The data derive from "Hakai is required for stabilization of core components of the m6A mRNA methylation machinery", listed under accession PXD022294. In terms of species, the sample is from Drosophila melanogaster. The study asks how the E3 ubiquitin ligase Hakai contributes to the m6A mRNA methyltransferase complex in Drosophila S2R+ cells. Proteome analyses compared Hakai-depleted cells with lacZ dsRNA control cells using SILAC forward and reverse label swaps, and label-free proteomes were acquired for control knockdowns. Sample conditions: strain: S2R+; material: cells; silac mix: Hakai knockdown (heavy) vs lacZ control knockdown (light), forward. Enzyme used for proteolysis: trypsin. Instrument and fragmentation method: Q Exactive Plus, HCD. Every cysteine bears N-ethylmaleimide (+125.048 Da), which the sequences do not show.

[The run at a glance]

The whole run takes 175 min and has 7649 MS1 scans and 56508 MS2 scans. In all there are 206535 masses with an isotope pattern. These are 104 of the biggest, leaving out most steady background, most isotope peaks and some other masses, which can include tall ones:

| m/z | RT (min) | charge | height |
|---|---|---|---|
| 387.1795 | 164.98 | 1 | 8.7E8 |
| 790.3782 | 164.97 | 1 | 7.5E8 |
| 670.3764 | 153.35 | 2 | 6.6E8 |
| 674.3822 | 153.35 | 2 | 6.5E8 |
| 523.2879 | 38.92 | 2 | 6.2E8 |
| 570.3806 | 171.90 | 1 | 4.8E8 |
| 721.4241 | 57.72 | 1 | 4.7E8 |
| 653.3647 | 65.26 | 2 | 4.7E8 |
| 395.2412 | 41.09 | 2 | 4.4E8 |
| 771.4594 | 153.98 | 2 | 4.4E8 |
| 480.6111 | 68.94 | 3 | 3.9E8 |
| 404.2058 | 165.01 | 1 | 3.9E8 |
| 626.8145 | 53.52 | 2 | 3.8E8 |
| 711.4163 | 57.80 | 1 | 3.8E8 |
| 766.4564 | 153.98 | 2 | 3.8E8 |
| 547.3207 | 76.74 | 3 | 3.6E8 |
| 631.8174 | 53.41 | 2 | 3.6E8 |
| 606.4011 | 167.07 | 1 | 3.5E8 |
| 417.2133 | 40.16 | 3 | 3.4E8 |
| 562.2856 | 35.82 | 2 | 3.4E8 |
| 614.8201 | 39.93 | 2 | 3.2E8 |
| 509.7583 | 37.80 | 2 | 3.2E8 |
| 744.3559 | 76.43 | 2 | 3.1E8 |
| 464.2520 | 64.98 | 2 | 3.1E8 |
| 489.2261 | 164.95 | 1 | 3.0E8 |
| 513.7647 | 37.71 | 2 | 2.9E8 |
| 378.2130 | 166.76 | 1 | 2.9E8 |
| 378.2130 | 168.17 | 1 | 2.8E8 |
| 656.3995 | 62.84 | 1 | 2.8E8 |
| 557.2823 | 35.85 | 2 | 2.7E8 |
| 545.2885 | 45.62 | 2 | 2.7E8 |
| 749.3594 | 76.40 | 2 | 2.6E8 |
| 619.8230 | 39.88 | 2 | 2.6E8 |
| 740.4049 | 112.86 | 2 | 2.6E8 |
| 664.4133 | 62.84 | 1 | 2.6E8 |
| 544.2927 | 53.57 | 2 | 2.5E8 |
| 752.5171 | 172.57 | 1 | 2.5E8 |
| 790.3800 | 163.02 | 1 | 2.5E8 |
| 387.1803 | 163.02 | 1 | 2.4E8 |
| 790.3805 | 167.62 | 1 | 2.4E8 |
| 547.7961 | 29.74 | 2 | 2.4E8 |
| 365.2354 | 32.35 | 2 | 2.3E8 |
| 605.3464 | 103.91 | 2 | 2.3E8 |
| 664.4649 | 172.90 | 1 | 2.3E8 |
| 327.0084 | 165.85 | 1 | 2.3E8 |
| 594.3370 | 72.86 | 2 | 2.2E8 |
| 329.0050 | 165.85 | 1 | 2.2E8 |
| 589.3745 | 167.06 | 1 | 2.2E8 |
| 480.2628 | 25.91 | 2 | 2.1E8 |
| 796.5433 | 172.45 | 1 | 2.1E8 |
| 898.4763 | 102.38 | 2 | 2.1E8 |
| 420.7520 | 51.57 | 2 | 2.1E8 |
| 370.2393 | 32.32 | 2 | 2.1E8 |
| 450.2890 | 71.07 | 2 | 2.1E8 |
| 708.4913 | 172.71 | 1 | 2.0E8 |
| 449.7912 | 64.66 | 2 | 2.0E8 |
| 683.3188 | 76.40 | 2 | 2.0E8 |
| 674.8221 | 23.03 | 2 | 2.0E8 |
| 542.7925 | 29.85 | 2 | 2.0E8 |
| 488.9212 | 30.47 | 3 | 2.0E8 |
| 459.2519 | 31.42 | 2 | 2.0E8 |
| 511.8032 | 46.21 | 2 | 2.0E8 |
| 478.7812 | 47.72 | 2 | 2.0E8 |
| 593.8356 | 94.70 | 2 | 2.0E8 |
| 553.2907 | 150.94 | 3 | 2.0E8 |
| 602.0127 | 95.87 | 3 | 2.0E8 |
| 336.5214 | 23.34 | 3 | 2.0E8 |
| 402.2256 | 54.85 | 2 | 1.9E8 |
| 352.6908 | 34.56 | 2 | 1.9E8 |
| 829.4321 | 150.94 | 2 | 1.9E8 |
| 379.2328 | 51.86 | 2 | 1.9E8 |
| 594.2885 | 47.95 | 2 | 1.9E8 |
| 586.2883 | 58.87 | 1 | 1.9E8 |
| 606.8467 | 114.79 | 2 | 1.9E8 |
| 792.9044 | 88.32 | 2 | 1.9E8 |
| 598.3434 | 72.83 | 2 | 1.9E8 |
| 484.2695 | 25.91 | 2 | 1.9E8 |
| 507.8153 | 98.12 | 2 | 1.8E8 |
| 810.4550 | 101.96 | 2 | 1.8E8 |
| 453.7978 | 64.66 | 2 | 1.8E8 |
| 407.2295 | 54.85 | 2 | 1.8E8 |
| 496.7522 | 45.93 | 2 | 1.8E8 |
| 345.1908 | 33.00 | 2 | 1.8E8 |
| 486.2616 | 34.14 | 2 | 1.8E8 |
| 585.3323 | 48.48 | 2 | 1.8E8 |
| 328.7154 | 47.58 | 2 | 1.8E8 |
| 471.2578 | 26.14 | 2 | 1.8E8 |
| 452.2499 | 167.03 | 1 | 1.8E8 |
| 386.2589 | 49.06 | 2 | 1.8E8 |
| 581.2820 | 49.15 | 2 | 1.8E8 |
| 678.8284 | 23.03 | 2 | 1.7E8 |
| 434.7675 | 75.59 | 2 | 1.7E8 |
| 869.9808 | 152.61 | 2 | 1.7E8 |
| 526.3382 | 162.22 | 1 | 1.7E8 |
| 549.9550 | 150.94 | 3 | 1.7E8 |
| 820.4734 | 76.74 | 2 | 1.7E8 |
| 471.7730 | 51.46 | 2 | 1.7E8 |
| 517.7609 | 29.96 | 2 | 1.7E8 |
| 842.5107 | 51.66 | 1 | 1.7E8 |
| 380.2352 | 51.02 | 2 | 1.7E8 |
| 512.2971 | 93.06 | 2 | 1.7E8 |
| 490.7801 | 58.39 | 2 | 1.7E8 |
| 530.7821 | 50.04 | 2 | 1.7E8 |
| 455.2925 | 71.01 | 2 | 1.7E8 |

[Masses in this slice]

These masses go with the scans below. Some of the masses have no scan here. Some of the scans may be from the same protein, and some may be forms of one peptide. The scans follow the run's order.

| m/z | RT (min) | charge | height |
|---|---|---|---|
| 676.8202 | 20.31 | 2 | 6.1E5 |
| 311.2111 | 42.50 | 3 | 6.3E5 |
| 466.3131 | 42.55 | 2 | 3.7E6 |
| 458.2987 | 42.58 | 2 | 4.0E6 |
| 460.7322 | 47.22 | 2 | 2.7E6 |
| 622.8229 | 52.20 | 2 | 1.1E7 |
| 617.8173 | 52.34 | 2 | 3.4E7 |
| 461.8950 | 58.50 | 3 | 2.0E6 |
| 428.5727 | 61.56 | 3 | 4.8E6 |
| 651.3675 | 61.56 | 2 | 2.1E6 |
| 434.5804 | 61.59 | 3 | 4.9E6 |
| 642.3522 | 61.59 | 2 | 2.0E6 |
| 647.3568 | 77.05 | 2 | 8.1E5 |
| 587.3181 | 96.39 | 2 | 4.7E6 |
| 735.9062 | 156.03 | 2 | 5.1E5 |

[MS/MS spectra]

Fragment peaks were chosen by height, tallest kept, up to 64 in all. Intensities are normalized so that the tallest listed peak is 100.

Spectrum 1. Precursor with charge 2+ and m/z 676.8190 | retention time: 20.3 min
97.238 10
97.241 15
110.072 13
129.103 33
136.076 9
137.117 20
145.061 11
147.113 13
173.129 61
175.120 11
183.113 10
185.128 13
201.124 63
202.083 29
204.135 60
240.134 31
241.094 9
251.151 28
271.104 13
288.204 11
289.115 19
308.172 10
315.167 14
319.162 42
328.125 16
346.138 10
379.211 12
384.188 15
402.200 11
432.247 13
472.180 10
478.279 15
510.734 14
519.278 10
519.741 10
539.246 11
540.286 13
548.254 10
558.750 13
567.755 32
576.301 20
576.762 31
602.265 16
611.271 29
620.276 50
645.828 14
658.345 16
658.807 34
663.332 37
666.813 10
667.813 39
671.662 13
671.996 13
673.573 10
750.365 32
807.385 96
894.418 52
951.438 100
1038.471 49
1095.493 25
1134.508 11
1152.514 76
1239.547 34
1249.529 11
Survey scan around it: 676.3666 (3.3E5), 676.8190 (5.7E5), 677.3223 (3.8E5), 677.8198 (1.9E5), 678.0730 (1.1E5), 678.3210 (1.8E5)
Best match: LSGGSGSGSSGSLN[Deamidated]GK
ID confidence: very strong, 99%
Source protein: choline-phosphate cytidylyltransferase (Pcyt1, Q7K4C7)
Assignments:
| m/z | ion |
|---|---|
| 129.103 | y(1)-H2O |
| 145.061 | SG internal |
| 147.113 | y(1) |
| 173.129 | a(2) |
| 183.113 | b(2)-H2O |
| 201.124 | b(2) |
| 202.083 | SGG internal |
| 204.135 | y(2) |
| 240.134 | b(3)-H2O |
| 289.115 | SGGS internal |
| 315.167 | b(4) |
| 319.162 | y(3) |
| 384.188 | b(5)-H2O |
| 402.200 | b(5) |
| 432.247 | y(4) |
| 510.734 | y(12)-H2O²⁺ |
| 519.278 | y(5) |
| 519.741 | y(12)²⁺ |
| 539.246 | y(13)-H2O²⁺ |
| 548.254 | y(13)²⁺ |
| 567.755 | y(14)-H2O²⁺ |
| 576.301 | y(6) |
| 576.762 | y(14)²⁺ |
| 611.271 | y(15)-H2O²⁺ |
| 620.276 | y(15)²⁺ |
| 663.332 | y(7) |
| 667.813 | prec-H2O²⁺ |
| 750.365 | y(8) |
| 807.385 | y(9) |
| 894.418 | y(10) |
| 951.438 | y(11) |
| 1038.471 | y(12) |
| 1095.493 | y(13) |
| 1134.508 | y(14)-H2O |
| 1152.514 | y(14) |
| 1239.547 | y(15) |

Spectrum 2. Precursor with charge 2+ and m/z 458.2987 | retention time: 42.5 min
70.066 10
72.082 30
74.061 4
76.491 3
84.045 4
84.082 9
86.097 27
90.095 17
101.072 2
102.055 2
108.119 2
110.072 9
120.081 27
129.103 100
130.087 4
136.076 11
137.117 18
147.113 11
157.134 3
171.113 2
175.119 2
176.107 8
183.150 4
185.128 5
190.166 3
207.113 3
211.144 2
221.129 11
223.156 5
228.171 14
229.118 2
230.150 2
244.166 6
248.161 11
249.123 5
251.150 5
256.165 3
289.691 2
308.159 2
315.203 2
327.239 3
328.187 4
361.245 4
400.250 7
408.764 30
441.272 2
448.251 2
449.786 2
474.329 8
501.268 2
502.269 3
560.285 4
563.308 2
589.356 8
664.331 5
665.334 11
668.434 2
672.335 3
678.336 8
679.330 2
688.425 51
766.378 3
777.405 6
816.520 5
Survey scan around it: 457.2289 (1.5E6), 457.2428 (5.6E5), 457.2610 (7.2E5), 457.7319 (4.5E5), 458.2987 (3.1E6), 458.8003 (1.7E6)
Best match: VKVDIITK
ID confidence: very strong, 99%
Source protein: choline-phosphate cytidylyltransferase (Pcyt1, Q7K4C7)
Assignments:
| m/z | ion |
|---|---|
| 72.082 | imm(V) |
| 74.061 | imm(T) |
| 84.082 | imm(K-NH3) |
| 86.097 | imm(L/I) |
| 129.103 | y(1)-H2O |
| 130.087 | y(1)-NH3 |
| 147.113 | y(1) |
| 211.144 | b(2)-NH3 |
| 228.171 | b(2) |
| 230.150 | y(2)-H2O |
| 248.161 | y(2) |
| 327.239 | b(3) |
| 328.187 | VDI internal |
| 361.245 | y(3) |
| 400.250 | y(7)-NH3²⁺ |
| 408.764 | y(7)²⁺ |
| 441.272 | VDII internal |
| 449.786 | prec-NH3²⁺ |
| 474.329 | y(4) |
| 589.356 | y(5) |
| 668.434 | b(6) |
| 688.425 | y(6) |
| 816.520 | y(7) |

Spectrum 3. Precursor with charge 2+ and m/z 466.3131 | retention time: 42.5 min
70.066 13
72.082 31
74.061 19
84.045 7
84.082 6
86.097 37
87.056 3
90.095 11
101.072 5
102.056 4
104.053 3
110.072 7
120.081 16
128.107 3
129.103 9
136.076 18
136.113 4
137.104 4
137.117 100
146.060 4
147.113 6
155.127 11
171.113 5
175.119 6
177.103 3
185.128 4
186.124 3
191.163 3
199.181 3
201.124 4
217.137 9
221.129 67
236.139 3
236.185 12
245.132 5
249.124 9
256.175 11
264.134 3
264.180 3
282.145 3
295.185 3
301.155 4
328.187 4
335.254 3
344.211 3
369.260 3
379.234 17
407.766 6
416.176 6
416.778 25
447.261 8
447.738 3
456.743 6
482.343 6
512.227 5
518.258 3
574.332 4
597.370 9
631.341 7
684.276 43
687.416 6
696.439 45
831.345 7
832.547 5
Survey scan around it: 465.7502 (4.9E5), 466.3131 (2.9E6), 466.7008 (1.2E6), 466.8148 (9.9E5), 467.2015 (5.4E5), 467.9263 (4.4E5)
Best match: VK[Label:13C(6)15N(2)]VDIITK[Label:13C(6)15N(2)]
ID confidence: very strong, 99%
Source protein: choline-phosphate cytidylyltransferase (Pcyt1, Q7K4C7)
Assignments:
| m/z | ion |
|---|---|
| 72.082 | imm(V) |
| 74.061 | imm(T) |
| 86.097 | imm(L/I) |
| 137.117 | y(1)-H2O |
| 155.127 | y(1) |
| 236.185 | b(2) |
| 256.175 | y(2) |
| 328.187 | VDI internal |
| 335.254 | b(3) |
| 369.260 | y(3) |
| 416.778 | y(7)²⁺ |
| 482.343 | y(4) |
| 597.370 | y(5) |
| 696.439 | y(6) |
| 832.547 | y(7) |

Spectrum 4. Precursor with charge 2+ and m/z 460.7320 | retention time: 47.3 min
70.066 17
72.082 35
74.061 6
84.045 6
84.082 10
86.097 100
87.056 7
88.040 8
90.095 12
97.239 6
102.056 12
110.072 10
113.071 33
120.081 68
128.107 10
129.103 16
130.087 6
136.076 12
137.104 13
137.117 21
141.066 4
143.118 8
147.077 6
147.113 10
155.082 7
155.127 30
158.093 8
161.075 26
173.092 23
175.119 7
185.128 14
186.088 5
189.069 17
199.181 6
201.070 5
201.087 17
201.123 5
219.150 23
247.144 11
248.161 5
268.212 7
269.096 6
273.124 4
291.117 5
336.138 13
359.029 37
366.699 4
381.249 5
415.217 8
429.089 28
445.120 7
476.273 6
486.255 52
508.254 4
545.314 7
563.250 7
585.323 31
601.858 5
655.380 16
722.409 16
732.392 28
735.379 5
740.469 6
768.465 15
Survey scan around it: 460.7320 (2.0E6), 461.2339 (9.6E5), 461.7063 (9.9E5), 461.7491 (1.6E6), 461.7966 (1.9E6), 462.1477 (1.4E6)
Best match: GMFVATER[Label:13C(6)15N(4)]
ID confidence: very strong, 99%
Source protein: choline-phosphate cytidylyltransferase (Pcyt1, Q7K4C7)
Assignments:
| m/z | ion |
|---|---|
| 72.082 | imm(V) |
| 74.061 | imm(T) |
| 84.045 | imm(E-H2O) |
| 102.056 | imm(E) |
| 120.081 | imm(F) |
| 161.075 | a(2) |
| 185.128 | y(1) |
| 189.069 | b(2) |
| 336.138 | b(3) |
| 366.699 | y(6)²⁺ |
| 415.217 | y(3) |
| 486.255 | y(4) |
| 585.323 | y(5) |
| 732.392 | y(6) |

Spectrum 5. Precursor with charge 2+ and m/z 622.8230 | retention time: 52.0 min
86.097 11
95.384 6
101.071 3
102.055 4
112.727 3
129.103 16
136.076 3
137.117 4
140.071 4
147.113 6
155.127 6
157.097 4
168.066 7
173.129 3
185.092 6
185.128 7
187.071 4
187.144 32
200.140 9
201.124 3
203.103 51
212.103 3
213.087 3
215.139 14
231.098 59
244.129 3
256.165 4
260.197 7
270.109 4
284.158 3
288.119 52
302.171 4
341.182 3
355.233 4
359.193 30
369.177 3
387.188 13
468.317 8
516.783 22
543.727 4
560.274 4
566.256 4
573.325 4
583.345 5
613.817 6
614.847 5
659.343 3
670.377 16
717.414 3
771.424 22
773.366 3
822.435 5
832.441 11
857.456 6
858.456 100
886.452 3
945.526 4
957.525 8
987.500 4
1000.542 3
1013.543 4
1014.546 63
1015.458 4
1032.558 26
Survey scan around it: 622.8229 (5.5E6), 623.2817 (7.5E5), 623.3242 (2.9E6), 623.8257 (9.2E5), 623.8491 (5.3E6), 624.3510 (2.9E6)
Best match: TEGVSTSDIVAR[Label:13C(6)15N(4)]
ID confidence: very strong, 99%
Source protein: choline-phosphate cytidylyltransferase (Pcyt1, Q7K4C7)
Assignments:
| m/z | ion |
|---|---|
| 86.097 | imm(L/I) |
| 102.055 | imm(E) |
| 129.103 | GV-CO internal |
| 157.097 | GV internal |
| 185.128 | y(1) |
| 187.071 | EG internal |
| 203.103 | a(2) |
| 213.087 | b(2)-H2O |
| 231.098 | b(2) |
| 244.129 | GVS internal |
| 256.165 | y(2) |
| 270.109 | b(3)-H2O |
| 288.119 | b(3) |
| 355.233 | y(3) |
| 359.193 | a(4) |
| 369.177 | b(4)-H2O |
| 387.188 | b(4) |
| 468.317 | y(4) |
| 583.345 | y(5) |
| 613.817 | prec-H2O²⁺ |
| 670.377 | y(6) |
| 771.424 | y(7) |
| 858.456 | y(8) |
| 957.525 | y(9) |
| 1014.546 | y(10) |

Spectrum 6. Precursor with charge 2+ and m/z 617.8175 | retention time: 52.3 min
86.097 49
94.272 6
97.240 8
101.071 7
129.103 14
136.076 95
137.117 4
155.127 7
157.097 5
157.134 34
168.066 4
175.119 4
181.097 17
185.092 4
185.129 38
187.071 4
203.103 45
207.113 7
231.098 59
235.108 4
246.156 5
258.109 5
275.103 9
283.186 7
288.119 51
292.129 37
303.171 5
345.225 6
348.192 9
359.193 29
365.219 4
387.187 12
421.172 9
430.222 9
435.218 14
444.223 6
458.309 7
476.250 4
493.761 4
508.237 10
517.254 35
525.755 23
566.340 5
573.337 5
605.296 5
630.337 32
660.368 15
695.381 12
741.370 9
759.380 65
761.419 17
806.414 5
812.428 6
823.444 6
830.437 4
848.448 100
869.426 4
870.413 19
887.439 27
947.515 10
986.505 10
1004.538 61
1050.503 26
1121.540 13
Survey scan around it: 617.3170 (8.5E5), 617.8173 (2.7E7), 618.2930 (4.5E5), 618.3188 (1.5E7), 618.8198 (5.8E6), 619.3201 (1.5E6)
Against scan 5, the neutral mass is about 10.01 Da lighter. The peaks in common include that scan's b(2), b(3) and b(4). Moved by the same mass: that scan's y(1) to 175.119, y(2) to 246.156, y(3) to 345.225, y(4) to 458.309, y(5) to 573.337.
Best match: TEGVSTSDIVAR
ID confidence: very strong, 99%
Source protein: choline-phosphate cytidylyltransferase (Pcyt1, Q7K4C7)
Assignments:
| m/z | ion |
|---|---|
| 86.097 | imm(L/I) |
| 175.119 | y(1) |
| 203.103 | a(2) |
| 231.098 | b(2) |
| 246.156 | y(2) |
| 288.119 | b(3) |
| 345.225 | y(3) |
| 359.193 | a(4) |
| 387.187 | b(4) |
| 458.309 | y(4) |
| 573.337 | y(5) |
| 660.368 | y(6) |
| 761.419 | y(7) |
| 830.437 | y(8)-H2O |
| 848.448 | y(8) |
| 947.515 | y(9) |
| 1004.538 | y(10) |

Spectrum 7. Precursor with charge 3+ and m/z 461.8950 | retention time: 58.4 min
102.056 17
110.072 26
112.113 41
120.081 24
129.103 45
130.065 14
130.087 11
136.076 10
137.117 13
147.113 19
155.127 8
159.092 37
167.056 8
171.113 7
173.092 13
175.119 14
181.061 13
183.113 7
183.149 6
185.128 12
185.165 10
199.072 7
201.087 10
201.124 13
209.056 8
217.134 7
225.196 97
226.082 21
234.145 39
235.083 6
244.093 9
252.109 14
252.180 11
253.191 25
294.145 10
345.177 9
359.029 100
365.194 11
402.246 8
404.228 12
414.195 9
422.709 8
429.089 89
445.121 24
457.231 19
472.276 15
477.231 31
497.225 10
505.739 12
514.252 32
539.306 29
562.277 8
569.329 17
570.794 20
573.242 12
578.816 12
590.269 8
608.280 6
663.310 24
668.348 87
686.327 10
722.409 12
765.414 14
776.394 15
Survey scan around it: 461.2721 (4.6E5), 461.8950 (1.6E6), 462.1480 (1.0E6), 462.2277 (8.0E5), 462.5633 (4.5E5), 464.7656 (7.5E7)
Best match: ENLNHLWNESK
ID confidence: very strong, 99%
Source protein: choline-phosphate cytidylyltransferase (Pcyt1, Q7K4C7)
Assignments:
| m/z | ion |
|---|---|
| 102.056 | a(1) |
| 110.072 | imm(H) |
| 129.103 | y(1)-H2O |
| 130.087 | y(1)-NH3 |
| 147.113 | y(1) |
| 159.092 | imm(W) |
| 173.092 | y(3)-H2O²⁺ |
| 226.082 | b(2)-H2O |
| 234.145 | y(2) |
| 244.093 | b(2) |
| 345.177 | y(3)-H2O |
| 365.194 | LNH internal |
| 457.231 | y(7)²⁺ |
| 477.231 | y(4) |
| 505.739 | y(8)-NH3²⁺ |
| 514.252 | y(8)²⁺ |
| 562.277 | y(9)-NH3²⁺ |
| 570.794 | y(9)²⁺ |
| 590.269 | b(5)-H2O |
| 608.280 | b(5) |
| 663.310 | y(5) |
| 776.394 | y(6) |

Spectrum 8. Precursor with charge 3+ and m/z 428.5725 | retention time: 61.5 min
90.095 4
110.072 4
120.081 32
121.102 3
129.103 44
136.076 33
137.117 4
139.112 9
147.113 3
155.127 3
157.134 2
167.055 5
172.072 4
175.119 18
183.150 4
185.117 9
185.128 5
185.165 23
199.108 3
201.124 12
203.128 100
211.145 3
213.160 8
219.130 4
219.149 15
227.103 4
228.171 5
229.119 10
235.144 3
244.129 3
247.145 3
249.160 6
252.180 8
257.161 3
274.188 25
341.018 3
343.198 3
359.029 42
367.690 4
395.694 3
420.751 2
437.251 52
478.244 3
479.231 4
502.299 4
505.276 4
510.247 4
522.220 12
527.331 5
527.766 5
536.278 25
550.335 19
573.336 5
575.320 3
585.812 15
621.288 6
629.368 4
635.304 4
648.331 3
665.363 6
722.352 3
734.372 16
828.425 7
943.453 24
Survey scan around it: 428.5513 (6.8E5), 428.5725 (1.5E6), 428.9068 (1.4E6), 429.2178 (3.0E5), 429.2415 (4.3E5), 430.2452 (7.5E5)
Best match: IVKDYDLYVR
ID confidence: very strong, 99%
Source protein: choline-phosphate cytidylyltransferase (Pcyt1, Q7K4C7)
Assignments:
| m/z | ion |
|---|---|
| 136.076 | imm(Y) |
| 175.119 | y(1) |
| 185.165 | a(2) |
| 201.124 | DL-CO internal |
| 213.160 | b(2) |
| 219.130 | y(3)²⁺ |
| 228.171 | VK internal |
| 229.119 | DL internal |
| 244.129 | KD internal |
| 257.161 | y(2)-NH3 |
| 274.188 | y(2) |
| 343.198 | VKD internal |
| 367.690 | b(6)²⁺ |
| 437.251 | y(3) |
| 522.220 | KDYD internal |
| 527.766 | y(8)-NH3²⁺ |
| 536.278 | y(8)²⁺ |
| 550.335 | y(4) |
| 585.812 | y(9)²⁺ |
| 648.331 | y(5)-NH3 |
| 665.363 | y(5) |
| 734.372 | b(6) |
| 828.425 | y(6) |
| 943.453 | y(7) |

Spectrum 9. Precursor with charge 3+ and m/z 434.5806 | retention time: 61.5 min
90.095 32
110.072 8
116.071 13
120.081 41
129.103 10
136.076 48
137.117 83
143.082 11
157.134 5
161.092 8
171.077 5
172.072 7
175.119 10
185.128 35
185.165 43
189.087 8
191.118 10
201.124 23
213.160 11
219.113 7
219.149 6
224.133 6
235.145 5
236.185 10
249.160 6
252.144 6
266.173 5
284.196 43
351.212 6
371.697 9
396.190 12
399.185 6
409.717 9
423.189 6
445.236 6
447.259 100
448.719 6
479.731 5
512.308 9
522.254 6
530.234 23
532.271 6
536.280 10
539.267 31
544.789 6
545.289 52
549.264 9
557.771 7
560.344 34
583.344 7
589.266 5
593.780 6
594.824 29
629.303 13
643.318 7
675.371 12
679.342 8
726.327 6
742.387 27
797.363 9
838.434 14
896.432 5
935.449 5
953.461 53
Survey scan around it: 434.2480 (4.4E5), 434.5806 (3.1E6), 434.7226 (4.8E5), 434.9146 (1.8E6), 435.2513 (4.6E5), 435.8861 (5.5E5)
Relative to scan 8, this peptide measures about 18.02 Da heavier. The peaks in common include that scan's b(2). Shifted by that mass, divided by the ion's charge: scan 8's y(8)²⁺ to 545.289, y(9)²⁺ to 594.824.
Best match: IVK[Label:13C(6)15N(2)]DYDLYVR[Label:13C(6)15N(4)]
ID confidence: very strong, 99%
Source protein: choline-phosphate cytidylyltransferase (Pcyt1, Q7K4C7)
Assignments:
| m/z | ion |
|---|---|
| 136.076 | imm(Y) |
| 185.128 | y(1) |
| 185.165 | a(2) |
| 213.160 | b(2) |
| 224.133 | y(3)²⁺ |
| 236.185 | VK[Label:13C(6)15N(2)] internal |
| 252.144 | K[Label:13C(6)15N(2)]D internal |
| 284.196 | y(2) |
| 351.212 | VK[Label:13C(6)15N(2)]D internal |
| 371.697 | b(6)²⁺ |
| 447.259 | y(3) |
| 530.234 | K[Label:13C(6)15N(2)]DYD internal |
| 536.280 | y(8)-H2O²⁺ |
| 545.289 | y(8)²⁺ |
| 560.344 | y(4) |
| 594.824 | y(9)²⁺ |
| 675.371 | y(5) |
| 742.387 | b(6) |
| 838.434 | y(6) |
| 935.449 | y(7)-H2O |
| 953.461 | y(7) |

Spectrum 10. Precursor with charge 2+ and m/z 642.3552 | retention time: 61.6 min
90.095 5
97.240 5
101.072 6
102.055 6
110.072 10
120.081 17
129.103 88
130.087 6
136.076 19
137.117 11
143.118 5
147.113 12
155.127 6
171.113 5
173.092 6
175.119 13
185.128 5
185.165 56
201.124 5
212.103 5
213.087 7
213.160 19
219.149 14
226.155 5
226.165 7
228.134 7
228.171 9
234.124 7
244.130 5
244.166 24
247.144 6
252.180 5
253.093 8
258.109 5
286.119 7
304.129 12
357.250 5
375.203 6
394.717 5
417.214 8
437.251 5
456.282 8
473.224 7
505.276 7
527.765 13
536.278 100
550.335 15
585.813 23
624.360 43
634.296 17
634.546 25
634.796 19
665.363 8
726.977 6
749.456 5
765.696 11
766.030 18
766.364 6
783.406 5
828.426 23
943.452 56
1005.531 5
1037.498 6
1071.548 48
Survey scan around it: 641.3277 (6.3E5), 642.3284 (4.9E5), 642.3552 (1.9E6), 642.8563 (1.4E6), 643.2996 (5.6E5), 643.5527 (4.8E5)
Same neutral mass as scan 8, in a different charge state and at about the same time. The peaks in common include that scan's y(1), y(3), y(4), y(5), y(6), y(7), y(8)²⁺ and y(9)²⁺.
Best match: IVKDYDLYVR
ID confidence: very strong, 99%
Source protein: choline-phosphate cytidylyltransferase (Pcyt1, Q7K4C7)
Assignments:
| m/z | ion |
|---|---|
| 136.076 | imm(Y) |
| 175.119 | y(1) |
| 185.165 | a(2) |
| 213.160 | b(2) |
| 228.171 | VK internal |
| 244.130 | KD internal |
| 437.251 | y(3) |
| 456.282 | b(4) |
| 527.765 | y(8)-NH3²⁺ |
| 536.278 | y(8)²⁺ |
| 550.335 | y(4) |
| 585.813 | y(9)²⁺ |
| 665.363 | y(5) |
| 828.426 | y(6) |
| 943.452 | y(7) |
| 1071.548 | y(8) |

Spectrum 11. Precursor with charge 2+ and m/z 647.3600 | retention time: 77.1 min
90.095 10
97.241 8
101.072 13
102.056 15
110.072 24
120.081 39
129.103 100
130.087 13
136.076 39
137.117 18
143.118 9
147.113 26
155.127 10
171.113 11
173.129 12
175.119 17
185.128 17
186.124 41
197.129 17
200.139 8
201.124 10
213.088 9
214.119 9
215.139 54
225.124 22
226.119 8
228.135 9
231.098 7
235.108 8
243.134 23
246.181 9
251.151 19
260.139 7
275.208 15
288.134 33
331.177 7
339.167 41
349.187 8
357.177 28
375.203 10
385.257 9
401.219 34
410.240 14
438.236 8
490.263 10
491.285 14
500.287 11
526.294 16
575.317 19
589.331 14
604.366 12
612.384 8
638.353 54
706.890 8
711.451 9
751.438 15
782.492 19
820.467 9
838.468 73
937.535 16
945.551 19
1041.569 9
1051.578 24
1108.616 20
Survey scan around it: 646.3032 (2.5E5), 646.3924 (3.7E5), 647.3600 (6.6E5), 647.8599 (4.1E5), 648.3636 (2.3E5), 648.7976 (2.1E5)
Best match: ELNVSFLSEKK
ID confidence: very strong, 99%
Source protein: choline-phosphate cytidylyltransferase (Pcyt1, Q7K4C7)
Assignments:
| m/z | ion |
|---|---|
| 102.056 | a(1) |
| 120.081 | imm(F) |
| 129.103 | y(1)-H2O |
| 130.087 | y(1)-NH3 |
| 147.113 | y(1) |
| 173.129 | LS-CO internal |
| 186.124 | NV-CO internal |
| 200.139 | LN-CO internal |
| 201.124 | LS internal |
| 214.119 | NV internal |
| 215.139 | a(2) |
| 225.124 | b(2)-H2O |
| 228.135 | LN internal |
| 235.108 | SF internal |
| 243.134 | b(2) |
| 275.208 | y(2) |
| 339.167 | b(3)-H2O |
| 357.177 | b(3) |
| 438.236 | b(4)-H2O |
| 491.285 | y(4) |
| 526.294 | y(9)²⁺ |
| 604.366 | y(5) |
| 638.353 | prec-H2O²⁺ |
| 751.438 | y(6) |
| 838.468 | y(7) |
| 937.535 | y(8) |
| 1051.578 | y(9) |

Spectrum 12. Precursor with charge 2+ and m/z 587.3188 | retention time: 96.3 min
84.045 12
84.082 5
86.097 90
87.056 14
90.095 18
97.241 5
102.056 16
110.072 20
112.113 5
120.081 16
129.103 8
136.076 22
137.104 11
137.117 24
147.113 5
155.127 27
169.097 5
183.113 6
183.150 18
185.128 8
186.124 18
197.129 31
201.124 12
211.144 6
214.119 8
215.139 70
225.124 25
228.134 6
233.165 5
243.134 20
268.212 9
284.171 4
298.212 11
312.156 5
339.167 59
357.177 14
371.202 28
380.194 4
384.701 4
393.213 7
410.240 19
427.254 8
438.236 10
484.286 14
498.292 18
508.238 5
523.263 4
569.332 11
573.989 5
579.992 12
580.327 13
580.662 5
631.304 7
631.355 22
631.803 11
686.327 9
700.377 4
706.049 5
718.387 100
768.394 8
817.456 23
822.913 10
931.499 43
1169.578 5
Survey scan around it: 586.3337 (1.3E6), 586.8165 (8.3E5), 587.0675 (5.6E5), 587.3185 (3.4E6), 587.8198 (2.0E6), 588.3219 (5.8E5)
Against scan 11, this peptide measures about 120.08 Da lighter. Recurring here: that scan's b(2) and b(3). Moved by the same mass: that scan's y(2) to 155.127 (y(1) here), y(4) to 371.202 (y(3) here), y(5) to 484.286 (y(4) here), y(6) to 631.355 (y(5) here), y(7) to 718.387 (y(6) here).
Best match: ELNVSFLSEK[Label:13C(6)15N(2)]
ID confidence: very strong, 99%
Source protein: choline-phosphate cytidylyltransferase (Pcyt1, Q7K4C7)
Assignments:
| m/z | ion |
|---|---|
| 84.045 | imm(E-H2O) |
| 86.097 | imm(L/I) |
| 87.056 | imm(N) |
| 102.056 | a(1) |
| 120.081 | imm(F) |
| 137.117 | y(1)-H2O |
| 155.127 | y(1) |
| 183.113 | LS-H2O internal |
| 186.124 | NV-CO internal |
| 201.124 | LS internal |
| 214.119 | NV internal |
| 215.139 | a(2) |
| 225.124 | b(2)-H2O |
| 228.134 | LN internal |
| 243.134 | b(2) |
| 284.171 | y(2) |
| 339.167 | b(3)-H2O |
| 357.177 | b(3) |
| 371.202 | y(3) |
| 438.236 | b(4)-H2O |
| 484.286 | y(4) |
| 631.355 | y(5) |
| 700.377 | y(6)-H2O |
| 718.387 | y(6) |
| 817.456 | y(7) |
| 931.499 | y(8) |

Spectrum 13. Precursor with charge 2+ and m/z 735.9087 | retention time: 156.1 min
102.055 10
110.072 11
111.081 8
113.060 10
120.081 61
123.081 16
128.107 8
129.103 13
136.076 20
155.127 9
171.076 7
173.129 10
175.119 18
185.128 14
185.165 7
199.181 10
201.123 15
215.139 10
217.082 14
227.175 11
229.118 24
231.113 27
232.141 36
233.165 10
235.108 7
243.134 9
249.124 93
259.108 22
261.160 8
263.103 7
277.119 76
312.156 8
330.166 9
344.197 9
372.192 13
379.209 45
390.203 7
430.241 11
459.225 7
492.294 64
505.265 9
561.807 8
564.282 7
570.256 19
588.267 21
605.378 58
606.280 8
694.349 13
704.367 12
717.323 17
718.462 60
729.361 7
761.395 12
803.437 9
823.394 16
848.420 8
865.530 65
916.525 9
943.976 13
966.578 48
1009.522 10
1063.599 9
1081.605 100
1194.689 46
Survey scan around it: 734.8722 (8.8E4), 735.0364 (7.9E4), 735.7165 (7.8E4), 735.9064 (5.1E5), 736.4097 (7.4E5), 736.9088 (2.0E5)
Best match: EFIDTFLLLFGR
ID confidence: very strong, 99%
Source protein: choline-phosphate cytidylyltransferase (Pcyt1, Q7K4C7)
Assignments:
| m/z | ion |
|---|---|
| 102.055 | a(1) |
| 120.081 | imm(F) |
| 175.119 | y(1) |
| 199.181 | LL-CO internal |
| 201.123 | ID-CO internal |
| 217.082 | DT internal |
| 227.175 | LL internal |
| 229.118 | ID internal |
| 232.141 | y(2) |
| 233.165 | FI-CO internal |
| 249.124 | a(2) |
| 259.108 | b(2)-H2O |
| 261.160 | FI internal |
| 277.119 | b(2) |
| 312.156 | IDT-H2O internal |
| 330.166 | IDT internal |
| 372.192 | b(3)-H2O |
| 379.209 | y(3) |
| 390.203 | b(3) |
| 492.294 | y(4) |
| 588.267 | b(5)-H2O |
| 605.378 | y(5) |
| 606.280 | b(5) |
| 718.462 | y(6) |
| 848.420 | b(7)-H2O |
| 865.530 | y(7) |
| 966.578 | y(8) |
| 1063.599 | y(9)-H2O |
| 1081.605 | y(9) |
| 1194.689 | y(10) |

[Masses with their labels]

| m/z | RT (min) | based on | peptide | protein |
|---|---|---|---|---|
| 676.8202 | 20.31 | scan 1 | LSGGSGSGSSGSLN[Deamidated]GK | Pcyt1 |
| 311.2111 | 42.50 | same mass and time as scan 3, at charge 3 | VK[Label:13C(6)15N(2)]VDIITK[Label:13C(6)15N(2)] | Pcyt1 |
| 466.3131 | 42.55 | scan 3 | VK[Label:13C(6)15N(2)]VDIITK[Label:13C(6)15N(2)] | Pcyt1 |
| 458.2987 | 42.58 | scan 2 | VKVDIITK | Pcyt1 |
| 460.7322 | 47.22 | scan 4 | GMFVATER[Label:13C(6)15N(4)] | Pcyt1 |
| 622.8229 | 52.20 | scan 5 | TEGVSTSDIVAR[Label:13C(6)15N(4)] | Pcyt1 |
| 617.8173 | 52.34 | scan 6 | TEGVSTSDIVAR | Pcyt1 |
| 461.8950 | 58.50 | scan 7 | ENLNHLWNESK | Pcyt1 |
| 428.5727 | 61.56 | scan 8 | IVKDYDLYVR | Pcyt1 |
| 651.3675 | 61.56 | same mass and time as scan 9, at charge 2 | IVK[Label:13C(6)15N(2)]DYDLYVR[Label:13C(6)15N(4)] | Pcyt1 |
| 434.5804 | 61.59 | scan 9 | IVK[Label:13C(6)15N(2)]DYDLYVR[Label:13C(6)15N(4)] | Pcyt1 |
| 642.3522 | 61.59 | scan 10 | IVKDYDLYVR | Pcyt1 |
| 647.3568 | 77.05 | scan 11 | ELNVSFLSEKK | Pcyt1 |
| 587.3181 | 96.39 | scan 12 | ELNVSFLSEK[Label:13C(6)15N(2)] | Pcyt1 |
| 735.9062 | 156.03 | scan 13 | EFIDTFLLLFGR | Pcyt1 |

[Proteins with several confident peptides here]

- Scans 1, 2, 3, 4, 5, 6, 7, 8, 9, 10, 11, 12 and 13: 9 peptides of choline-phosphate cytidylyltransferase (Pcyt1, Q7K4C7). These scans cover residues 318-347, 358-368, 389-396, 403-425 and 467-482 of its 526 residues.